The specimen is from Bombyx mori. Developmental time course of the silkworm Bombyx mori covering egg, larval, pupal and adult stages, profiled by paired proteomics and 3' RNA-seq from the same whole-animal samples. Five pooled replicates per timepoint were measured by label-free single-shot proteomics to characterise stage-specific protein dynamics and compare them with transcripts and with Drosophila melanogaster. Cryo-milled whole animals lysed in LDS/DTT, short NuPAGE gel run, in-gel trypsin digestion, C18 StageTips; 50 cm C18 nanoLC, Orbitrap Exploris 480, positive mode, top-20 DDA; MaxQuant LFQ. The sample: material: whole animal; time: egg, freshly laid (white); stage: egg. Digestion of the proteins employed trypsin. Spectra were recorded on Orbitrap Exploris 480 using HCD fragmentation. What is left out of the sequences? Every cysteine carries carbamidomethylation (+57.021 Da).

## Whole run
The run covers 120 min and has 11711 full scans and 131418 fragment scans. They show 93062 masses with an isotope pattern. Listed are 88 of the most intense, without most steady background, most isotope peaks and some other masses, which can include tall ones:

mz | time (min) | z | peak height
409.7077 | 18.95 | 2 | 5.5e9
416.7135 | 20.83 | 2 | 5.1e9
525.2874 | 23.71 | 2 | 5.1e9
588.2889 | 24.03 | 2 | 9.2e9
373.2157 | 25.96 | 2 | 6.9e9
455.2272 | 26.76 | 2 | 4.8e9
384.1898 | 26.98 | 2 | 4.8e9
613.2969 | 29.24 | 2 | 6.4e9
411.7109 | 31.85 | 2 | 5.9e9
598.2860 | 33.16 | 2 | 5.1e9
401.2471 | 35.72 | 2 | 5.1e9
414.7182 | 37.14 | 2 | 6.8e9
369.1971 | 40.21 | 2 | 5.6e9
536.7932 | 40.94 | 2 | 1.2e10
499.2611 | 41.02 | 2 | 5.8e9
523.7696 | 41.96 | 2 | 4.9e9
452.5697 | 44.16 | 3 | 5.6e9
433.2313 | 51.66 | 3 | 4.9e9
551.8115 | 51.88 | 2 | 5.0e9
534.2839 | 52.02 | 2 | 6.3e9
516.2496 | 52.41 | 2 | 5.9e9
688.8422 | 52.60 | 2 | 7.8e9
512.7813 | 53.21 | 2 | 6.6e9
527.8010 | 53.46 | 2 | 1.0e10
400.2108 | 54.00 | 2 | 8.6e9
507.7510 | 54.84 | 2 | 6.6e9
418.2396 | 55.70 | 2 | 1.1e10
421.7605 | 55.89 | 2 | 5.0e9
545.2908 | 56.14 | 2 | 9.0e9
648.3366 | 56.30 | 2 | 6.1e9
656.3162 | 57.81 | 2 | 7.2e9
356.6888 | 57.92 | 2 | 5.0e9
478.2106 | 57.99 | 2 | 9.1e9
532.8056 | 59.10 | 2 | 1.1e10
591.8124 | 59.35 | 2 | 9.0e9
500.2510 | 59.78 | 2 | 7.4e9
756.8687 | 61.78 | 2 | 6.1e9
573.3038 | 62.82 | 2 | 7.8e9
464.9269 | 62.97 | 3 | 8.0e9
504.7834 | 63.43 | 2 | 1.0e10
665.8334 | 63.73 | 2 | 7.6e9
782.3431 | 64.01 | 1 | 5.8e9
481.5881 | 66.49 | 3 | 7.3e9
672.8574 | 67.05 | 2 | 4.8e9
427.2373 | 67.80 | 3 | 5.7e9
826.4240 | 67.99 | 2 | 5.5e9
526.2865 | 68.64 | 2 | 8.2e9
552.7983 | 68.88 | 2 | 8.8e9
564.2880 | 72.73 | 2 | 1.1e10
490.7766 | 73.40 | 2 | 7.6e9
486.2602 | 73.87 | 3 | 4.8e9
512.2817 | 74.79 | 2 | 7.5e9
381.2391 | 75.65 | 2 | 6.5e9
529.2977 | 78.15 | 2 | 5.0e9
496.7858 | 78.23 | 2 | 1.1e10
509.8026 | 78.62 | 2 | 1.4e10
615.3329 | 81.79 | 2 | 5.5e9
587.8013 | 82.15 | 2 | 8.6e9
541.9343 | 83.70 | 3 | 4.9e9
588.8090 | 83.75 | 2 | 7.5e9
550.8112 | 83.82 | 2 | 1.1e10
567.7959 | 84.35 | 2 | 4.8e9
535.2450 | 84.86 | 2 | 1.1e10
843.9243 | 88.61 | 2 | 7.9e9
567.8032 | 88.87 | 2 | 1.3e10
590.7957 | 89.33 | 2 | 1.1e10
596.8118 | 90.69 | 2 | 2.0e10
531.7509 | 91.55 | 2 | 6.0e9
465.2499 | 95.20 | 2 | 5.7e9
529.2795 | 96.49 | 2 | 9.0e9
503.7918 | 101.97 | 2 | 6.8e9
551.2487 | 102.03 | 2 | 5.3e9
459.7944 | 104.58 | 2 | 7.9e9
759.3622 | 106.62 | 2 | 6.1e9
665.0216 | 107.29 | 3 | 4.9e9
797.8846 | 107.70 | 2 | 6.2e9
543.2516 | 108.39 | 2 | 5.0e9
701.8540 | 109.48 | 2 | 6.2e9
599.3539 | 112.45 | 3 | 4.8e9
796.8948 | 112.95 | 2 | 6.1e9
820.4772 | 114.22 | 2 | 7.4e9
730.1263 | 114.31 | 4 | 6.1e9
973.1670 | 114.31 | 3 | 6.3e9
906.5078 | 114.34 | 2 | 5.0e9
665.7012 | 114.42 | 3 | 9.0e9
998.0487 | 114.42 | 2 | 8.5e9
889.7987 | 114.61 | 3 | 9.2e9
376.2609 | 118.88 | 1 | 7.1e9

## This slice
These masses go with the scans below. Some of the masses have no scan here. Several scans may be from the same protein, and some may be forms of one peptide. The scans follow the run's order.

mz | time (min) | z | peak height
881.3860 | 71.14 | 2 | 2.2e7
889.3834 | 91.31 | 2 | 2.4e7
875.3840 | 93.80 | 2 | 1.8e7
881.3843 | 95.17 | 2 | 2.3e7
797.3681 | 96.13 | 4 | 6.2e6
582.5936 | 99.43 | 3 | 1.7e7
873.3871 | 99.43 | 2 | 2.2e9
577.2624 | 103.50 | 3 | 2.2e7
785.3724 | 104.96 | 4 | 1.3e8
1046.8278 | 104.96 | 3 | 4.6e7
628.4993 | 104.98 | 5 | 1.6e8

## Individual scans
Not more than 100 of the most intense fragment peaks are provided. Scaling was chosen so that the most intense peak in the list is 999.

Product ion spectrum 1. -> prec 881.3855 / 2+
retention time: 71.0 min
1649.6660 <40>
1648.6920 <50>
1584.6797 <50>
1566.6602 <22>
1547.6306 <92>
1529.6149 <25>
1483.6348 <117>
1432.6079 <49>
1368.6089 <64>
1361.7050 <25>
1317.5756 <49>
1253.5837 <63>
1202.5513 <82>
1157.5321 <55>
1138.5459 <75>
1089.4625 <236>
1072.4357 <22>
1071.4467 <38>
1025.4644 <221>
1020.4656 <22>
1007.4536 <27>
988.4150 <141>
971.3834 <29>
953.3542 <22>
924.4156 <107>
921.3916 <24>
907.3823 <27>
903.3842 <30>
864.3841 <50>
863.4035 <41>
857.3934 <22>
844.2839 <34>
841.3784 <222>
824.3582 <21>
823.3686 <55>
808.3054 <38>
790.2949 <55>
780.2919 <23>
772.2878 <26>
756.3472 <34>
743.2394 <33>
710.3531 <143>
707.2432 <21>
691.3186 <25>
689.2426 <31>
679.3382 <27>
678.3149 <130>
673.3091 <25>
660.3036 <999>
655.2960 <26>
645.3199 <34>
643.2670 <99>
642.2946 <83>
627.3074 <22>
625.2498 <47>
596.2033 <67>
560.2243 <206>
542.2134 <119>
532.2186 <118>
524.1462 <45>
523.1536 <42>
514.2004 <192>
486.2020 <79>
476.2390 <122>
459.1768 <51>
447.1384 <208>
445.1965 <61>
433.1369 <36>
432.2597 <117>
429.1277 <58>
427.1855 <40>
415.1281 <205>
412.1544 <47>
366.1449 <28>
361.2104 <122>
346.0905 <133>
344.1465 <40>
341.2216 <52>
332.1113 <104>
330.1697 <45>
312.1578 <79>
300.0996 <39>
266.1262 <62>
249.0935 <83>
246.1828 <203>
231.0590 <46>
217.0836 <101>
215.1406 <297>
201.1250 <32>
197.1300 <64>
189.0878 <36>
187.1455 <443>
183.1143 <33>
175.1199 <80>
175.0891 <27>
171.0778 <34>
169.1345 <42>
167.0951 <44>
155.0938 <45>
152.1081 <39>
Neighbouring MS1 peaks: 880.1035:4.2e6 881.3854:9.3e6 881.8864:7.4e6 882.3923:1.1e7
Assigned peaks: y_2 (246.18), y_3 (361.21), y_4 (476.24), y_5 (678.31), y_6 (841.38), y_7 (988.42), y_8 (1089.46), y_9 (1202.55), y_10 (1317.58), y_11 (1432.61), y_12 (1547.63), y_13 (1648.69), b_2 (215.14), b_3 (330.17), b_4 (445.20), b_5 (560.22), b_6 (673.31), b_8 (921.39), y_5-H2O (660.30), y_6-H2O (823.37), y_6-NH3 (824.36), y_7-CH4SO (924.42), y_7-NH3 (971.38), y_7-NH3^2 (486.20), y_8-CH4SO (1025.46), y_8-H2O (1071.45), y_8-NH3 (1072.44), y_9-CH4SO (1138.55), y_10-CH4SO (1253.58), y_11-CH4SO (1368.61), y_12-CH4SO (1483.63), y_12-H2O (1529.61), y_13-CH4SO (1584.68), b_2-H2O (197.13), b_3-H2O (312.16), b_4-H2O (427.19), b_5-H2O (542.21), b_6-H2O (655.30), b_7-H2O (756.35), b_8-CH4SO (857.39), b_8-H2O (903.38), b_9-CH4SO (1020.47), a_2 (187.15), int. TD-CO (189.09), int. TD (217.08), int. TM(ox) (249.09), int. TDD (332.11), int. DDL (344.15), int. DDD (346.09), int. YW(ox) (366.14), int. TM(ox)Y (412.15), int. W(ox)DD (433.14), int. TDDD (447.14), int. DDDL (459.18), int. YW(ox)DD (596.20)
Possible identities:
* ITDDDLTM(ox)YW(ox)DDVK [90%]
From: Vitellogenin (VG, Q27309)

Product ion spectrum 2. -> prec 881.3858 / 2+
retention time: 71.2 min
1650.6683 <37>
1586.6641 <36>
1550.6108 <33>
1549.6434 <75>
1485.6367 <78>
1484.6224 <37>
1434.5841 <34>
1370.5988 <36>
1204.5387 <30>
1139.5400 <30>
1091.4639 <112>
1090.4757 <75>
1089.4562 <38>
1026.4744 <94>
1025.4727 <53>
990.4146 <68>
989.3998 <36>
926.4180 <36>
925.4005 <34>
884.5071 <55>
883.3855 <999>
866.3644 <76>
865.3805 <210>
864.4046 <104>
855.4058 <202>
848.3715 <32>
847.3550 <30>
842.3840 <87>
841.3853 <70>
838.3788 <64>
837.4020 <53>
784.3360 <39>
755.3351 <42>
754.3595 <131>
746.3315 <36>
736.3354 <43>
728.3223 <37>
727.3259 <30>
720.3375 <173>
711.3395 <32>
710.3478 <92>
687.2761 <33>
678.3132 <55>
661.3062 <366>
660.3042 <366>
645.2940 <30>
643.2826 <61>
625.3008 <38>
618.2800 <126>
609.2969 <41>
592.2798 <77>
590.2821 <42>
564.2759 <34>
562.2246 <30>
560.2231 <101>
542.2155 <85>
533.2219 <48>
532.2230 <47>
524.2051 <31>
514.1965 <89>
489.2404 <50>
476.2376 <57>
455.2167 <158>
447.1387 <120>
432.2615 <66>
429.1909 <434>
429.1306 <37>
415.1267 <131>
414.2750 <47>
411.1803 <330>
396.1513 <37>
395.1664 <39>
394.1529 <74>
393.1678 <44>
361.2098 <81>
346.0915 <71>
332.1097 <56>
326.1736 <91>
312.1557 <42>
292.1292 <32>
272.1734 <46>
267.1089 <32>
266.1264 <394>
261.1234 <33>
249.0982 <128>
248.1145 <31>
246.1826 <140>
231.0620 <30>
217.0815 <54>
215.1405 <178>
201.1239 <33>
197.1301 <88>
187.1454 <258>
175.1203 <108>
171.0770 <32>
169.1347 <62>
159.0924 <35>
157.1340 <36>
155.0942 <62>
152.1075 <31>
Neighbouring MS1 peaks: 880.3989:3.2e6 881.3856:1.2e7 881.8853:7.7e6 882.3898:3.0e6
The same precursor as scan 1 and at about the same time. Shared peaks include scan 1's b_2, b_5, y_2, y_3, y_4, y_5, y_6 and y_8.
Assigned peaks: y_2 (246.18), y_3 (361.21), y_4 (476.24), y_5 (678.31), y_6 (841.39), y_8 (1089.46), b_2 (215.14), b_5 (560.22), y_5-H2O (660.30), b_2-H2O (197.13), b_3-H2O (312.16), b_5-H2O (542.22), a_2 (187.15), immonium W (159.09)
Possible identities:
* ITDDDLTM(ox)YW(ox)DDVK [90%]
From: Vitellogenin (VG, Q27309)

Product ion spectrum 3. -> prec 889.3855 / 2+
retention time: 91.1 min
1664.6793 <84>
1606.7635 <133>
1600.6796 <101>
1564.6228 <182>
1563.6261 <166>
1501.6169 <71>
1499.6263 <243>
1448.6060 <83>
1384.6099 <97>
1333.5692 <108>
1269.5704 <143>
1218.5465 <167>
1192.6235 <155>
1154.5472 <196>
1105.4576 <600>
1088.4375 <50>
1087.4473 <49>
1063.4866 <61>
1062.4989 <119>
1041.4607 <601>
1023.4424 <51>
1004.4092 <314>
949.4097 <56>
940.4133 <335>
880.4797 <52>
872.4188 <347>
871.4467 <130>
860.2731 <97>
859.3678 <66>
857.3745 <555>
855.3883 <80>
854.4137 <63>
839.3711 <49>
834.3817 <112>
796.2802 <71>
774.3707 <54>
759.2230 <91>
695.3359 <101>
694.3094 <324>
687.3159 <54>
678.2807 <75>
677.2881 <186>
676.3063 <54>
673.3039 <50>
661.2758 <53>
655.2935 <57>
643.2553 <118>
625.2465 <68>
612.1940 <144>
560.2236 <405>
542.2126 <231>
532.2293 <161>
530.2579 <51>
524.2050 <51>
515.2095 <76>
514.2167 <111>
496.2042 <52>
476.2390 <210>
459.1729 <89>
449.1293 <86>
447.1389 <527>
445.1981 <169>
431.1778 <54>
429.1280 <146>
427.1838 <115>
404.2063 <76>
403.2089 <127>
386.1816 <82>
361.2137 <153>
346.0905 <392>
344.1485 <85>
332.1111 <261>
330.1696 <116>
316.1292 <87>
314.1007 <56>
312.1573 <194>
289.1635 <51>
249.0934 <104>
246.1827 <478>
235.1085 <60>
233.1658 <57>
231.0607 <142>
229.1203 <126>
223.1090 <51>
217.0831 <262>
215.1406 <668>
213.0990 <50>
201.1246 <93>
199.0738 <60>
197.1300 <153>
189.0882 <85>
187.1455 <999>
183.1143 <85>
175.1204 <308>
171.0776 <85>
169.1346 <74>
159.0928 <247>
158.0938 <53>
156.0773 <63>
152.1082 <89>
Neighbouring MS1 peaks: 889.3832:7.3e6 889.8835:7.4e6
Compared with scan 2, this peptide measures about 16.00 Da heavier. Shared peaks include that scan's b_2, b_5, y_2, y_3 and y_4. Moved by the same mass: that scan's y_5 to 694.31, y_6 to 857.37, y_8 to 1105.46.
Assigned peaks: y_2 (246.18), y_3 (361.21), y_4 (476.24), y_5 (694.31), y_6 (857.37), y_7 (1004.41), y_8 (1105.46), y_9 (1218.55), y_10 (1333.57), y_11 (1448.61), y_12 (1563.63), y_13 (1664.68), b_2 (215.14), b_3 (330.17), b_4 (445.20), b_5 (560.22), b_6 (673.30), y_5-NH3 (677.29), y_6-H2O (839.37), y_7-CH4SO (940.41), y_8-CH4SO (1041.46), y_8-H2O (1087.45), y_8-NH3 (1088.44), y_9-CH4SO (1154.55), y_10-CH4SO (1269.57), y_11-CH4SO (1384.61), y_12-CH4SO (1499.63), y_13-CH4SO (1600.68), b_2-H2O (197.13), b_3-H2O (312.16), b_4-H2O (427.18), b_5-H2O (542.21), b_6-H2O (655.29), a_2 (187.15), a_5 (532.23), int. TD-CO (189.09), int. TD-H2O (199.07), int. DL-CO (201.12), int. TD (217.08), int. DL (229.12), int. DD (231.06), int. TM(ox) (249.09), int. TDD-H2O (314.10), int. TDD (332.11), int. DDL (344.15), int. DDD (346.09), int. TDDD (447.14), int. DDDL (459.17), int. YW(diox)DD (612.19), immonium W (159.09), y_12 13C (1564.62)
Possible identities:
* ITDDDLTM(ox)YW(diox)DDVK [90%]
From: Vitellogenin (VG, Q27309)

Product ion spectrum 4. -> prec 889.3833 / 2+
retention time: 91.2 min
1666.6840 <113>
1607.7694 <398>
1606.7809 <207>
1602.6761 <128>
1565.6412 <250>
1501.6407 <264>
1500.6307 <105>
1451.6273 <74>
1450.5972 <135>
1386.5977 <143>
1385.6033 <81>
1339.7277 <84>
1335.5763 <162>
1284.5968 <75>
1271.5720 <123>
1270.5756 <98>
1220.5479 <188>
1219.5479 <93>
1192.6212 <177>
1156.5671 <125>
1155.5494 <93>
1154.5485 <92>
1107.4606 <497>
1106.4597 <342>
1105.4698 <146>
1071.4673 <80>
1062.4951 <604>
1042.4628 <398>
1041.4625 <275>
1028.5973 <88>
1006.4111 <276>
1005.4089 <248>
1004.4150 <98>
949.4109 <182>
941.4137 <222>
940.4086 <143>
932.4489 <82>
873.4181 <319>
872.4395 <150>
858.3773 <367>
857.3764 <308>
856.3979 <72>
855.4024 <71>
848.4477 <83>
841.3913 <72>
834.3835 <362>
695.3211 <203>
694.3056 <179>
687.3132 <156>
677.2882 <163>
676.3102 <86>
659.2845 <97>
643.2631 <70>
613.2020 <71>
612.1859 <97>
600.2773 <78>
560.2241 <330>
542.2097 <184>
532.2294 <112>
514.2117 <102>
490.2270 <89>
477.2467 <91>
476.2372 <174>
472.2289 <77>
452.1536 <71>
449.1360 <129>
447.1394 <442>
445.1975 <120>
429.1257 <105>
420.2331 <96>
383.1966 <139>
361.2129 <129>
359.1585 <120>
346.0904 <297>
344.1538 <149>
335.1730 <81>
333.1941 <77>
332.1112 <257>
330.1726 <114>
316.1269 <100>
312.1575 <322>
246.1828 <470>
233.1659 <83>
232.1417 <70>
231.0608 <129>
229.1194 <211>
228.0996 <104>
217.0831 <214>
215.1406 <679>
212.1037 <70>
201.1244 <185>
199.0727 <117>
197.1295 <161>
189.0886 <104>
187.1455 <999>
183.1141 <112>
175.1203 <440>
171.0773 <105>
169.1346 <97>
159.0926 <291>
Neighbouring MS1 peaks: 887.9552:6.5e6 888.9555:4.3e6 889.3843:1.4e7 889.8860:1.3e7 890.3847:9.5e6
Same precursor as scan 3 and at about the same time. The peaks in common include that scan's b_5, y_2, y_3, y_4, y_5, y_6, y_7 and y_8.
Assigned peaks: y_2 (246.18), y_3 (361.21), y_4 (476.24), y_5 (694.31), y_6 (857.38), y_7 (1004.42), y_8 (1105.47), b_2 (215.14), b_3 (330.17), b_4 (445.20), b_5 (560.22), y_5-H2O (676.31), y_5-NH3 (677.29), y_7-CH4SO (940.41), y_8-CH4SO (1041.46), y_9-CH4SO (1154.55), b_2-H2O (197.13), b_3-H2O (312.16), b_5-H2O (542.21), a_2 (187.15), a_5 (532.23), int. TDD (332.11), int. DDD (346.09), int. TDDD (447.14), int. W(diox)DD (449.14), immonium W (159.09), y_9-CH4SO 13C (1155.55)
Possible identities:
* ITDDDLTM(ox)YW(diox)DDVK [90%]
From: Vitellogenin (VG, Q27309)

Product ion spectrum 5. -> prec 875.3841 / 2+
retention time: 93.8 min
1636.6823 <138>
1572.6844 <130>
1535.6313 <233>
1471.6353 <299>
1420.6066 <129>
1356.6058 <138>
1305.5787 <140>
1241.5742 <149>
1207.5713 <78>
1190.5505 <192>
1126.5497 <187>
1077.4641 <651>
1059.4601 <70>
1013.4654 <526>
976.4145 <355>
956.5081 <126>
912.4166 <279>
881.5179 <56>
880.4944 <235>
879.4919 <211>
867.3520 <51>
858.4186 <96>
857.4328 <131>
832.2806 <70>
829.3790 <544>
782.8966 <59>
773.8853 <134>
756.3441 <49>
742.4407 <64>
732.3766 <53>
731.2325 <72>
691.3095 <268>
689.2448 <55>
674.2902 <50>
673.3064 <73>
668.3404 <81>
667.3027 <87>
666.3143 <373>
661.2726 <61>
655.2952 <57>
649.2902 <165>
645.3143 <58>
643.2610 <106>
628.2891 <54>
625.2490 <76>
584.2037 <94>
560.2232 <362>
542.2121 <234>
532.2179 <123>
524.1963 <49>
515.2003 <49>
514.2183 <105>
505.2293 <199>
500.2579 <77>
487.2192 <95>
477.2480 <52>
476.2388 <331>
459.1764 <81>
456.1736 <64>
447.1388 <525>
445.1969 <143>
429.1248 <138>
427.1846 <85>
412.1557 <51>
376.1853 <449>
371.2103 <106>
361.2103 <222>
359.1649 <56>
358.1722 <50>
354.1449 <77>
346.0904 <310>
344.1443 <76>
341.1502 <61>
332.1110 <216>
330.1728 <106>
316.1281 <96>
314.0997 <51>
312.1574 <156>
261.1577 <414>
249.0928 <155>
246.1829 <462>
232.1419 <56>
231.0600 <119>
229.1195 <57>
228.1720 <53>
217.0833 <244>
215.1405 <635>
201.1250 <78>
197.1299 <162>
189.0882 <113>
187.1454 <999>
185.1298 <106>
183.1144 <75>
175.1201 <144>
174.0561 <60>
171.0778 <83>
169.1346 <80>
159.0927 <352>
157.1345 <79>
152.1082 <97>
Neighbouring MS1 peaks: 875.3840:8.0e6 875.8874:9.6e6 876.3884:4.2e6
Compared with scan 1, the neutral mass is about 12.00 Da lighter. Recurring here: scan 1's b_2, b_4, b_5, b_6, y_2, y_3 and y_4. Shifted by that mass: scan 1's y_5 to 666.31, y_6 to 829.38, y_7 to 976.41, y_8 to 1077.46, y_9 to 1190.55.
Assigned peaks: y_2 (246.18), y_3 (361.21), y_4 (476.24), y_5 (666.31), y_6 (829.38), y_7 (976.41), y_8 (1077.46), y_9 (1190.55), y_10 (1305.58), y_11 (1420.61), y_12 (1535.63), y_13 (1636.68), b_2 (215.14), b_4 (445.20), b_5 (560.22), b_6 (673.31), y_2-H2O (228.17), y_5-NH3 (649.29), y_7-CH4SO (912.42), y_8-CH4SO (1013.47), y_8-H2O (1059.46), y_9-CH4SO (1126.55), y_10-CH4SO (1241.57), y_11-CH4SO (1356.61), y_12-CH4SO (1471.64), y_13-CH4SO (1572.68), b_2-H2O (197.13), b_3-H2O (312.16), b_4-H2O (427.18), b_5-H2O (542.21), b_6-H2O (655.30), b_7-H2O (756.34), a_2 (187.15), a_6 (645.31), int. TD-CO (189.09), int. DL-CO (201.13), int. TD (217.08), int. DL (229.12), int. TM(ox) (249.09), int. TDD-H2O (314.10), int. TDD (332.11), int. DDD (346.09), int. YW(kyn) (354.14), int. TM(ox)Y (412.16), int. TDDD (447.14), int. DDDL (459.18), int. YW(kyn)DD (584.20), immonium W (159.09)
Possible identities:
* ITDDDLTM(ox)YW(kyn)DDVK [90%]
From: Vitellogenin (VG, Q27309)

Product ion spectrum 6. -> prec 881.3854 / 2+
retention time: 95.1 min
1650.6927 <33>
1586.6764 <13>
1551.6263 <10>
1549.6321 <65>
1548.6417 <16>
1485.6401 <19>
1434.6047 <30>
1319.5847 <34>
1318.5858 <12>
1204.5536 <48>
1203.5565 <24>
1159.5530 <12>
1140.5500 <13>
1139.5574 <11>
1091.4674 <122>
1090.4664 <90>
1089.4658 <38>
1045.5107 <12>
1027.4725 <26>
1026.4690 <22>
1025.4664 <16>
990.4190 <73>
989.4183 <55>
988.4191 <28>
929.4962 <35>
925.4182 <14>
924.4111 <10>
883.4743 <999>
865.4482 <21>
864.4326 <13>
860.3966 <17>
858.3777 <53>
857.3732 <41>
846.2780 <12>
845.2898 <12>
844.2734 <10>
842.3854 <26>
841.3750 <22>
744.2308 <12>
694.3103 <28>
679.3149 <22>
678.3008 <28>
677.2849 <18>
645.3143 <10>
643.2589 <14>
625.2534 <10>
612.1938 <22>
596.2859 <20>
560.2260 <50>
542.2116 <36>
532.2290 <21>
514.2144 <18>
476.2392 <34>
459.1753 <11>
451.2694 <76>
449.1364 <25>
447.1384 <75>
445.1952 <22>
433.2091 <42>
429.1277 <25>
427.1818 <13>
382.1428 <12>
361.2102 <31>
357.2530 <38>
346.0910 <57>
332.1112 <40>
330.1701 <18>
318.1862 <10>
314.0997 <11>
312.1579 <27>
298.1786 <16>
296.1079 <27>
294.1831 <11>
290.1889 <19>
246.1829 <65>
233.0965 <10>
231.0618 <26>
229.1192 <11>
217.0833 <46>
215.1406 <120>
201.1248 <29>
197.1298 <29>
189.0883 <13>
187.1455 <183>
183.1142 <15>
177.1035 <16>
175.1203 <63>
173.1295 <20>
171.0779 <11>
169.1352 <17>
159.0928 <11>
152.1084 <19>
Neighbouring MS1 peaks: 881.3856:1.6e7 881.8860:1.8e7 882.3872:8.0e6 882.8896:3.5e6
Relative to scan 4, the neutral mass is about 16.00 Da lighter. Shared peaks include that scan's b_3, b_4, b_5, y_2, y_3, y_4, y_5 and y_6. Shifted by that mass: that scan's y_7 to 988.42, y_8 to 1089.47.
Assigned peaks: y_2 (246.18), y_3 (361.21), y_4 (476.24), y_5 (694.31), y_6 (857.37), y_7 (988.42), y_8 (1089.47), b_2 (215.14), b_3 (330.17), b_4 (445.20), b_5 (560.23), y_5-NH3 (677.28), b_2-H2O (197.13), b_3-H2O (312.16), b_4-H2O (427.18), b_5-H2O (542.21), a_2 (187.15), a_5 (532.23), int. TDD-H2O (314.10), int. TDD (332.11), int. DDD (346.09), int. TDDD (447.14), int. W(diox)DD (449.14), int. DDDL (459.18), immonium W (159.09)
Possible identities:
* ITDDDLTMYW(diox)DDVK [90%]
From: Vitellogenin (VG, Q27309)

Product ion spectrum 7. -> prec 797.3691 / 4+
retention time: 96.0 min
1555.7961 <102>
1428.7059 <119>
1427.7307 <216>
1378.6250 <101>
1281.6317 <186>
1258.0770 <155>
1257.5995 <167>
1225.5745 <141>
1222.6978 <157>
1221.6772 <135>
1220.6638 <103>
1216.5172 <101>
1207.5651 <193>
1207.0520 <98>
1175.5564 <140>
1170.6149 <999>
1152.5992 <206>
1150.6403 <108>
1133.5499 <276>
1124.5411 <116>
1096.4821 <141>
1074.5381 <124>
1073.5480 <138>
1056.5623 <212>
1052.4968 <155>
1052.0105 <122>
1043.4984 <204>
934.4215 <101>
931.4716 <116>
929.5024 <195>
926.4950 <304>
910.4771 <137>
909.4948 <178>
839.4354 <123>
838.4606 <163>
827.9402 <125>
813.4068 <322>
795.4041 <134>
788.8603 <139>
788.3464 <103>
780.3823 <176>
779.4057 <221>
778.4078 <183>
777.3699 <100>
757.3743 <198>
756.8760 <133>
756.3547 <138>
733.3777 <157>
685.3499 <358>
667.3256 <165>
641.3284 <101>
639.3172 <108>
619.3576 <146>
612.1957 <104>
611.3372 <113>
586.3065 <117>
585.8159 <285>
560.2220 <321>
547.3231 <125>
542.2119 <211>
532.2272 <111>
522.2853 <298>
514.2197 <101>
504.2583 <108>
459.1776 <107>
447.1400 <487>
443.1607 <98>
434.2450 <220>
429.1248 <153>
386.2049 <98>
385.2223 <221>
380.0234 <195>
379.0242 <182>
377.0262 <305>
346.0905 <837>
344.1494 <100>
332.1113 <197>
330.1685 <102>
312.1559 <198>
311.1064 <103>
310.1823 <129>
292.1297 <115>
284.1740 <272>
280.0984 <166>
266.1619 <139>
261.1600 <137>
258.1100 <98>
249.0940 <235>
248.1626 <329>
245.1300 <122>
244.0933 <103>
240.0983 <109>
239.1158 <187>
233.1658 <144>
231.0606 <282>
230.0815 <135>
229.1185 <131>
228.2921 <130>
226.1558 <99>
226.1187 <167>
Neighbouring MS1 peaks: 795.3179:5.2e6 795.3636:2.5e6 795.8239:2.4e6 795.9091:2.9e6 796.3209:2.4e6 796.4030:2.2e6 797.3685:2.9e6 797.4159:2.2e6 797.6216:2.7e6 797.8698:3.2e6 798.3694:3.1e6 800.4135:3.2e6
Assigned peaks: y_2 (284.17), y_3 (385.22), y_4 (522.29), y_5 (685.35), y_5^3 (229.12), y_6 (813.41), y_7 (926.50), y_8 (1073.55), y_9 (1170.61), y_9^2 (585.82), y_11 (1427.73), y_12 (1555.80), y_12^2 (778.41), y_13^2 (827.94), y_16^2 (1052.01), y_17^2 (1133.55), y_18^2 (1207.05), y_19^2 (1257.60), b_3 (330.17), b_5 (560.22), y_2-H2O (266.16), y_4-H2O (504.26), y_5-H2O (667.33), y_6-H2O (795.40), y_9-H2O (1152.60), y_10-NH3 (1281.63), y_10-NH3^2 (641.33), y_16-NH3^2 (1043.50), y_17-H2O^2 (1124.54), b_3-H2O (312.16), b_5-H2O (542.21), b_7-H2O (756.35), a_5 (532.23), int. TDD (332.11), int. DDL (344.15), int. DDD (346.09), int. KEQ (386.20), int. TDDD (447.14), int. DDDL (459.18), int. YW(diox)DD (612.20)
Possible identities:
* ITDDDLTM(ox)YW(diox)DDVKEQPFLQYHTHK [85%]
From: Vitellogenin (VG, Q27309)

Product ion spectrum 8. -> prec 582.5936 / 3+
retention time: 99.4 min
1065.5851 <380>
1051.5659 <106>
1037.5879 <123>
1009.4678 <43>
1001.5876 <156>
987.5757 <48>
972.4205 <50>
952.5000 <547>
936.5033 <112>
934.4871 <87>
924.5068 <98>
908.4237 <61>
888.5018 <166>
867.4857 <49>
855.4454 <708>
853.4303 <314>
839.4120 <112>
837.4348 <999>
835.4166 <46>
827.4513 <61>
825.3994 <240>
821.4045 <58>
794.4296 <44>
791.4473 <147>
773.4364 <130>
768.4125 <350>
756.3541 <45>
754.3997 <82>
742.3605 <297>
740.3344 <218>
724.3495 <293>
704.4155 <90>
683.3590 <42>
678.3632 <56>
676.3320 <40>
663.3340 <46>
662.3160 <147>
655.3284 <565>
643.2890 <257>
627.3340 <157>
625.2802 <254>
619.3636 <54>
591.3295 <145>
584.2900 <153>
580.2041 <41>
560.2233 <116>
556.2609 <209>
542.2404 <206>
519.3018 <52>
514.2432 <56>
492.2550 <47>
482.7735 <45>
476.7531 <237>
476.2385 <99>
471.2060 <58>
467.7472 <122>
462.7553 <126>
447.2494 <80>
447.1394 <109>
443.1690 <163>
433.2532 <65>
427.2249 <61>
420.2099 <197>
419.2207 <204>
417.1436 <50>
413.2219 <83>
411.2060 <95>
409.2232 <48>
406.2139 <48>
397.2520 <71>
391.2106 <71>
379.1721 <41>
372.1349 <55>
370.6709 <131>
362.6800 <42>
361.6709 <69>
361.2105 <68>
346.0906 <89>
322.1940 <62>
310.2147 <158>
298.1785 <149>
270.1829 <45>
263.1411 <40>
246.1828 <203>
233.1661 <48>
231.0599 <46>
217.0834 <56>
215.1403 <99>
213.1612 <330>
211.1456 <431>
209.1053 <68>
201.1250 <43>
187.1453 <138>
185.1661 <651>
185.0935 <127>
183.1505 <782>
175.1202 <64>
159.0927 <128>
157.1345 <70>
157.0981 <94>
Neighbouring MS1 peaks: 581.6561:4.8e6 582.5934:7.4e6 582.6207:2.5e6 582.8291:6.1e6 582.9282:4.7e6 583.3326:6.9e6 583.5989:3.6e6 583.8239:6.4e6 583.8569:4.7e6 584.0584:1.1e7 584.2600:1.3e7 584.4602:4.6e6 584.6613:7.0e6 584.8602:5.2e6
Relative to scan 1, the neutral mass is about 16.00 Da lighter. The peaks in common include scan 1's b_2, b_5, y_2, y_3 and y_4. Shifted by that mass: that scan's y_5 to 662.32, y_7 to 972.42.
Assigned peaks: y_2 (246.18), y_3 (361.21), y_4 (476.24), y_5 (662.32), y_7 (972.42), b_2 (215.14), b_5 (560.22), y_7-CH4SO (908.42), y_8-CH4SO (1009.47), a_2 (187.15), immonium W (159.09)
Possible identities:
* ITDDDLTM(ox)YWDDVK [90%]
From: Vitellogenin (VG, Q27309)

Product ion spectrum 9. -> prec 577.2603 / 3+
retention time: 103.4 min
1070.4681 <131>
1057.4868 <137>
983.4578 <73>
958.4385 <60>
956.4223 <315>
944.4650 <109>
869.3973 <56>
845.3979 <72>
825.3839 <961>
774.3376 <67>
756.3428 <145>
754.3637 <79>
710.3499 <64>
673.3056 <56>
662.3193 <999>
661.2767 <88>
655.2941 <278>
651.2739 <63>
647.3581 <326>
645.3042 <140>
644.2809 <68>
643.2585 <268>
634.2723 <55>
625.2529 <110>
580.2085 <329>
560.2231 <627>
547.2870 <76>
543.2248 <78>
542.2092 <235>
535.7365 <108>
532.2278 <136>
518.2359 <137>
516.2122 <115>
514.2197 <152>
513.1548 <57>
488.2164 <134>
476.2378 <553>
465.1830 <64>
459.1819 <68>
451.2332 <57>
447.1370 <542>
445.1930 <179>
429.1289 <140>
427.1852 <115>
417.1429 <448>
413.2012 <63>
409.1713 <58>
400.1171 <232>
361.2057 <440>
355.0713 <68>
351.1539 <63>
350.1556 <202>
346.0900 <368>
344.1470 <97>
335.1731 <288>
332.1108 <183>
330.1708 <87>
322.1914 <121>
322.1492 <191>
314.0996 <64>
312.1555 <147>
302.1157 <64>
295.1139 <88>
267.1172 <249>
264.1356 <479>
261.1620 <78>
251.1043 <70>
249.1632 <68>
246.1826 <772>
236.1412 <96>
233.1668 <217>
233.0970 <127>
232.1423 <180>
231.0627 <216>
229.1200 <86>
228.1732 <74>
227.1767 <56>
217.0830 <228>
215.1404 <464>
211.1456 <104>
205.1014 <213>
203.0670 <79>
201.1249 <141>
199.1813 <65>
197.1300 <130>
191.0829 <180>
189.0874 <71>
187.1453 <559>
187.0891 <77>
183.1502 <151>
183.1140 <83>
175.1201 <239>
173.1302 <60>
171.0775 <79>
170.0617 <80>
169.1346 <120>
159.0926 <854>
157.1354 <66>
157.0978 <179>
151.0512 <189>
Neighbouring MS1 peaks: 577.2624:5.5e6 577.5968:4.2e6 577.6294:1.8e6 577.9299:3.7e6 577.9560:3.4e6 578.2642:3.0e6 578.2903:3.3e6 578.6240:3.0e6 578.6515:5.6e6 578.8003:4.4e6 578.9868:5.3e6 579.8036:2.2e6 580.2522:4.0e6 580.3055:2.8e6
Relative to scan 8, the neutral mass is about 16.00 Da lighter. Shared peaks include scan 8's b_2, b_5, y_2, y_3, y_4 and y_5. Moved by the same mass: scan 8's y_7 to 956.42.
Assigned peaks: y_2 (246.18), y_3 (361.21), y_4 (476.24), y_5 (662.32), y_6 (825.38), y_7 (956.42), b_2 (215.14), b_3 (330.17), b_4 (445.19), b_5 (560.22), b_6 (673.31), y_2-H2O (228.17), b_2-H2O (197.13), b_3-H2O (312.16), b_4-H2O (427.19), b_5-H2O (542.21), b_6-H2O (655.29), b_7-H2O (756.34), a_2 (187.15), a_5 (532.23), int. TD-CO (189.09), int. DL-CO (201.12), int. DD-CO (203.07), int. TM-CO (205.10), int. TD (217.08), int. DL (229.12), int. DD (231.06), int. TM (233.10), int. MY-CO (267.12), int. MY (295.11), int. WD (302.12), int. TDD-H2O (314.10), int. TDD (332.11), int. DDL (344.15), int. DDD (346.09), int. WDD (417.14), int. TDDD (447.14), int. YWD (465.18), int. WDDV (516.21), int. YWDD (580.21), immonium W (159.09)
Possible identities:
* ITDDDLTMYWDDVK [99%]
From: Vitellogenin (VG, Q27309)

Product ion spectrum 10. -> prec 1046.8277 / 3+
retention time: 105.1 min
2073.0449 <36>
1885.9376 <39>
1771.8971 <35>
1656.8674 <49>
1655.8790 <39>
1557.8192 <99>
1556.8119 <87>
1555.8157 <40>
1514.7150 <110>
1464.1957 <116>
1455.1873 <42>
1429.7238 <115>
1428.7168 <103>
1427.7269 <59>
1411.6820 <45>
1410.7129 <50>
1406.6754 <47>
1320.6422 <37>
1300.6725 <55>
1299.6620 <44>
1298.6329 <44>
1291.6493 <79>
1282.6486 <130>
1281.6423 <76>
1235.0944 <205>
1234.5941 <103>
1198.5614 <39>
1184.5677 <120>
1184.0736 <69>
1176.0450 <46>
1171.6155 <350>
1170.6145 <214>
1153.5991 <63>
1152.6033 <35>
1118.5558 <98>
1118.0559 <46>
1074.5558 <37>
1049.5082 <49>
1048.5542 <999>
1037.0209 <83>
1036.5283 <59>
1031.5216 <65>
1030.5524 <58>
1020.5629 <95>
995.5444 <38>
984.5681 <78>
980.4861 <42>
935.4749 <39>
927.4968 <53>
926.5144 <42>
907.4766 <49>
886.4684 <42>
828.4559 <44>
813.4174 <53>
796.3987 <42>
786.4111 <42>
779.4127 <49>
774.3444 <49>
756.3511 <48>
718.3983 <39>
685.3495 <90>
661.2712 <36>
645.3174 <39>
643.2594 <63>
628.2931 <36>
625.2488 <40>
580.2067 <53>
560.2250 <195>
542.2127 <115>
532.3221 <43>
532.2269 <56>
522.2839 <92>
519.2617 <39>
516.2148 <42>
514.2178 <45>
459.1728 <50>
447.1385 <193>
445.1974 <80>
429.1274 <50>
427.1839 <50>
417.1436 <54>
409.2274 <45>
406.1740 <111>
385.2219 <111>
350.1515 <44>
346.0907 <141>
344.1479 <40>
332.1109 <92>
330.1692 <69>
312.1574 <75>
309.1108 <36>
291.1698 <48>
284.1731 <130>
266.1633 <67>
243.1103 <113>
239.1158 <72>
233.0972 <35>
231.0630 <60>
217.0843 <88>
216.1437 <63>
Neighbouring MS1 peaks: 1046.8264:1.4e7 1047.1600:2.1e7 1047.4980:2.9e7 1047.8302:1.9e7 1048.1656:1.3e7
Compared with scan 9, this peptide measures about 1408.70 Da heavier. Recurring here: that scan's b_3, b_4 and b_5.
Assigned peaks: y_2 (284.17), y_3 (385.22), y_4 (522.28), y_5 (685.35), y_9 (1170.61), y_11 (1427.73), y_12 (1555.82), b_3 (330.17), b_4 (445.20), b_5 (560.23), y_2-H2O (266.16), y_9-H2O (1152.60), y_9-NH3 (1153.60), y_10-NH3 (1281.64), b_3-H2O (312.16), b_4-H2O (427.18), b_5-H2O (542.21), b_7-H2O (756.35), a_5 (532.23)
Possible identities:
* ITDDDLTMYWDDVKEQPFLQYHTHK [90%]
From: Vitellogenin (VG, Q27309)

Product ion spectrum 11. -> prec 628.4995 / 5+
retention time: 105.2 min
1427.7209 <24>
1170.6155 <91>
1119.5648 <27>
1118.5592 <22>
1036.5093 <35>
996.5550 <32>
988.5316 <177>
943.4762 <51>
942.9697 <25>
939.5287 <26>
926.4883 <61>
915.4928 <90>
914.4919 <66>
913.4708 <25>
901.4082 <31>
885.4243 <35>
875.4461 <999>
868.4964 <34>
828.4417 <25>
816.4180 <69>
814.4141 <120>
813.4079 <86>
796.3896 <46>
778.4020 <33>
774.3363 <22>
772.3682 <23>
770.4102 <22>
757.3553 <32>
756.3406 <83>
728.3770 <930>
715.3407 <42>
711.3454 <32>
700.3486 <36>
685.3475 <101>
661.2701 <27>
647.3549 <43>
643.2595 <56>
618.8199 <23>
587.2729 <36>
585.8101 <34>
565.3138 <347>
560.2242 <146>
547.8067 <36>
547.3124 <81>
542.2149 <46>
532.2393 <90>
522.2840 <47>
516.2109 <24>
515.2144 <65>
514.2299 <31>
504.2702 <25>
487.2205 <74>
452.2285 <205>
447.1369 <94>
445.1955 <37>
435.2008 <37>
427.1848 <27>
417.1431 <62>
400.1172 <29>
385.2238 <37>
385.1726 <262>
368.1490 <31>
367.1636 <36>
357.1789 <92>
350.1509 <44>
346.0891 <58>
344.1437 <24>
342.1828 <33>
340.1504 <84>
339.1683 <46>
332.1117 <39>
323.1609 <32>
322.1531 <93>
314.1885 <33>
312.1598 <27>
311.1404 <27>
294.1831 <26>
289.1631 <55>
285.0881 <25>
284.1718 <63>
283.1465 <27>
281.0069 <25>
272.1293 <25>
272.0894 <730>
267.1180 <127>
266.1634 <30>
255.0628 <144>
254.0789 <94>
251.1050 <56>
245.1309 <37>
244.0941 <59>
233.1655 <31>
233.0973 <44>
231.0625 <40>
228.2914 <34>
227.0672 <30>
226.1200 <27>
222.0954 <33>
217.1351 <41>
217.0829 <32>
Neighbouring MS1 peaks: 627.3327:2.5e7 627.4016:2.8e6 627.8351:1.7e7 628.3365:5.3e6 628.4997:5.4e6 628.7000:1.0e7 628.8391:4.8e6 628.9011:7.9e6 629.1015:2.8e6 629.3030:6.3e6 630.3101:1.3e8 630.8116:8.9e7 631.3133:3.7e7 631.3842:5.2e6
Same neutral mass as scan 10, at another charge and at about the same time. Shared peaks include scan 10's b_4, b_5, y_2, y_3, y_4, y_5, y_9 and y_11.
Assigned peaks: y_2 (284.17), y_3 (385.22), y_4 (522.28), y_5 (685.35), y_6 (813.41), y_7 (926.49), y_9 (1170.62), y_9^2 (585.81), y_11 (1427.72), y_12^2 (778.40), y_15^2 (942.97), b_4 (445.20), b_5 (560.22), y_2-H2O (266.16), y_4-H2O (504.27), y_6-NH3 (796.39), b_3-H2O (312.16), b_4-H2O (427.18), b_5-H2O (542.21), b_7-H2O (756.34), y_15^2 13C (943.48)
Possible identities:
* ITDDDLTMYWDDVKEQPFLQYHTHK [90%]
From: Vitellogenin (VG, Q27309)

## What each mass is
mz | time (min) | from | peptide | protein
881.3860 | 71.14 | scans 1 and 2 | ITDDDLTM(ox)YW(ox)DDVK | VG
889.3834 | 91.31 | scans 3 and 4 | ITDDDLTM(ox)YW(diox)DDVK | VG
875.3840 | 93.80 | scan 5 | ITDDDLTM(ox)YW(kyn)DDVK | VG
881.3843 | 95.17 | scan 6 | ITDDDLTMYW(diox)DDVK | VG
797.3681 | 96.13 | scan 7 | ITDDDLTM(ox)YW(diox)DDVKEQPFLQYHTHK | VG
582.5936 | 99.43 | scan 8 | ITDDDLTM(ox)YWDDVK | VG
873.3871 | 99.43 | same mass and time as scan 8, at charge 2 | ITDDDLTM(ox)YWDDVK | VG
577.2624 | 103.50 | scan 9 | ITDDDLTMYWDDVK | VG
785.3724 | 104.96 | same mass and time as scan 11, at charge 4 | ITDDDLTMYWDDVKEQPFLQYHTHK | VG
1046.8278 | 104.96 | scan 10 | ITDDDLTMYWDDVKEQPFLQYHTHK | VG
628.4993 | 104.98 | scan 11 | ITDDDLTMYWDDVKEQPFLQYHTHK | VG

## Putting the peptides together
- Scans 1, 2, 3, 4, 5, 6, 7, 8, 9, 10 and 11: 2 peptides of Vitellogenin (VG, Q27309). These scans cover residues 1541-1565 of its 1782 residues.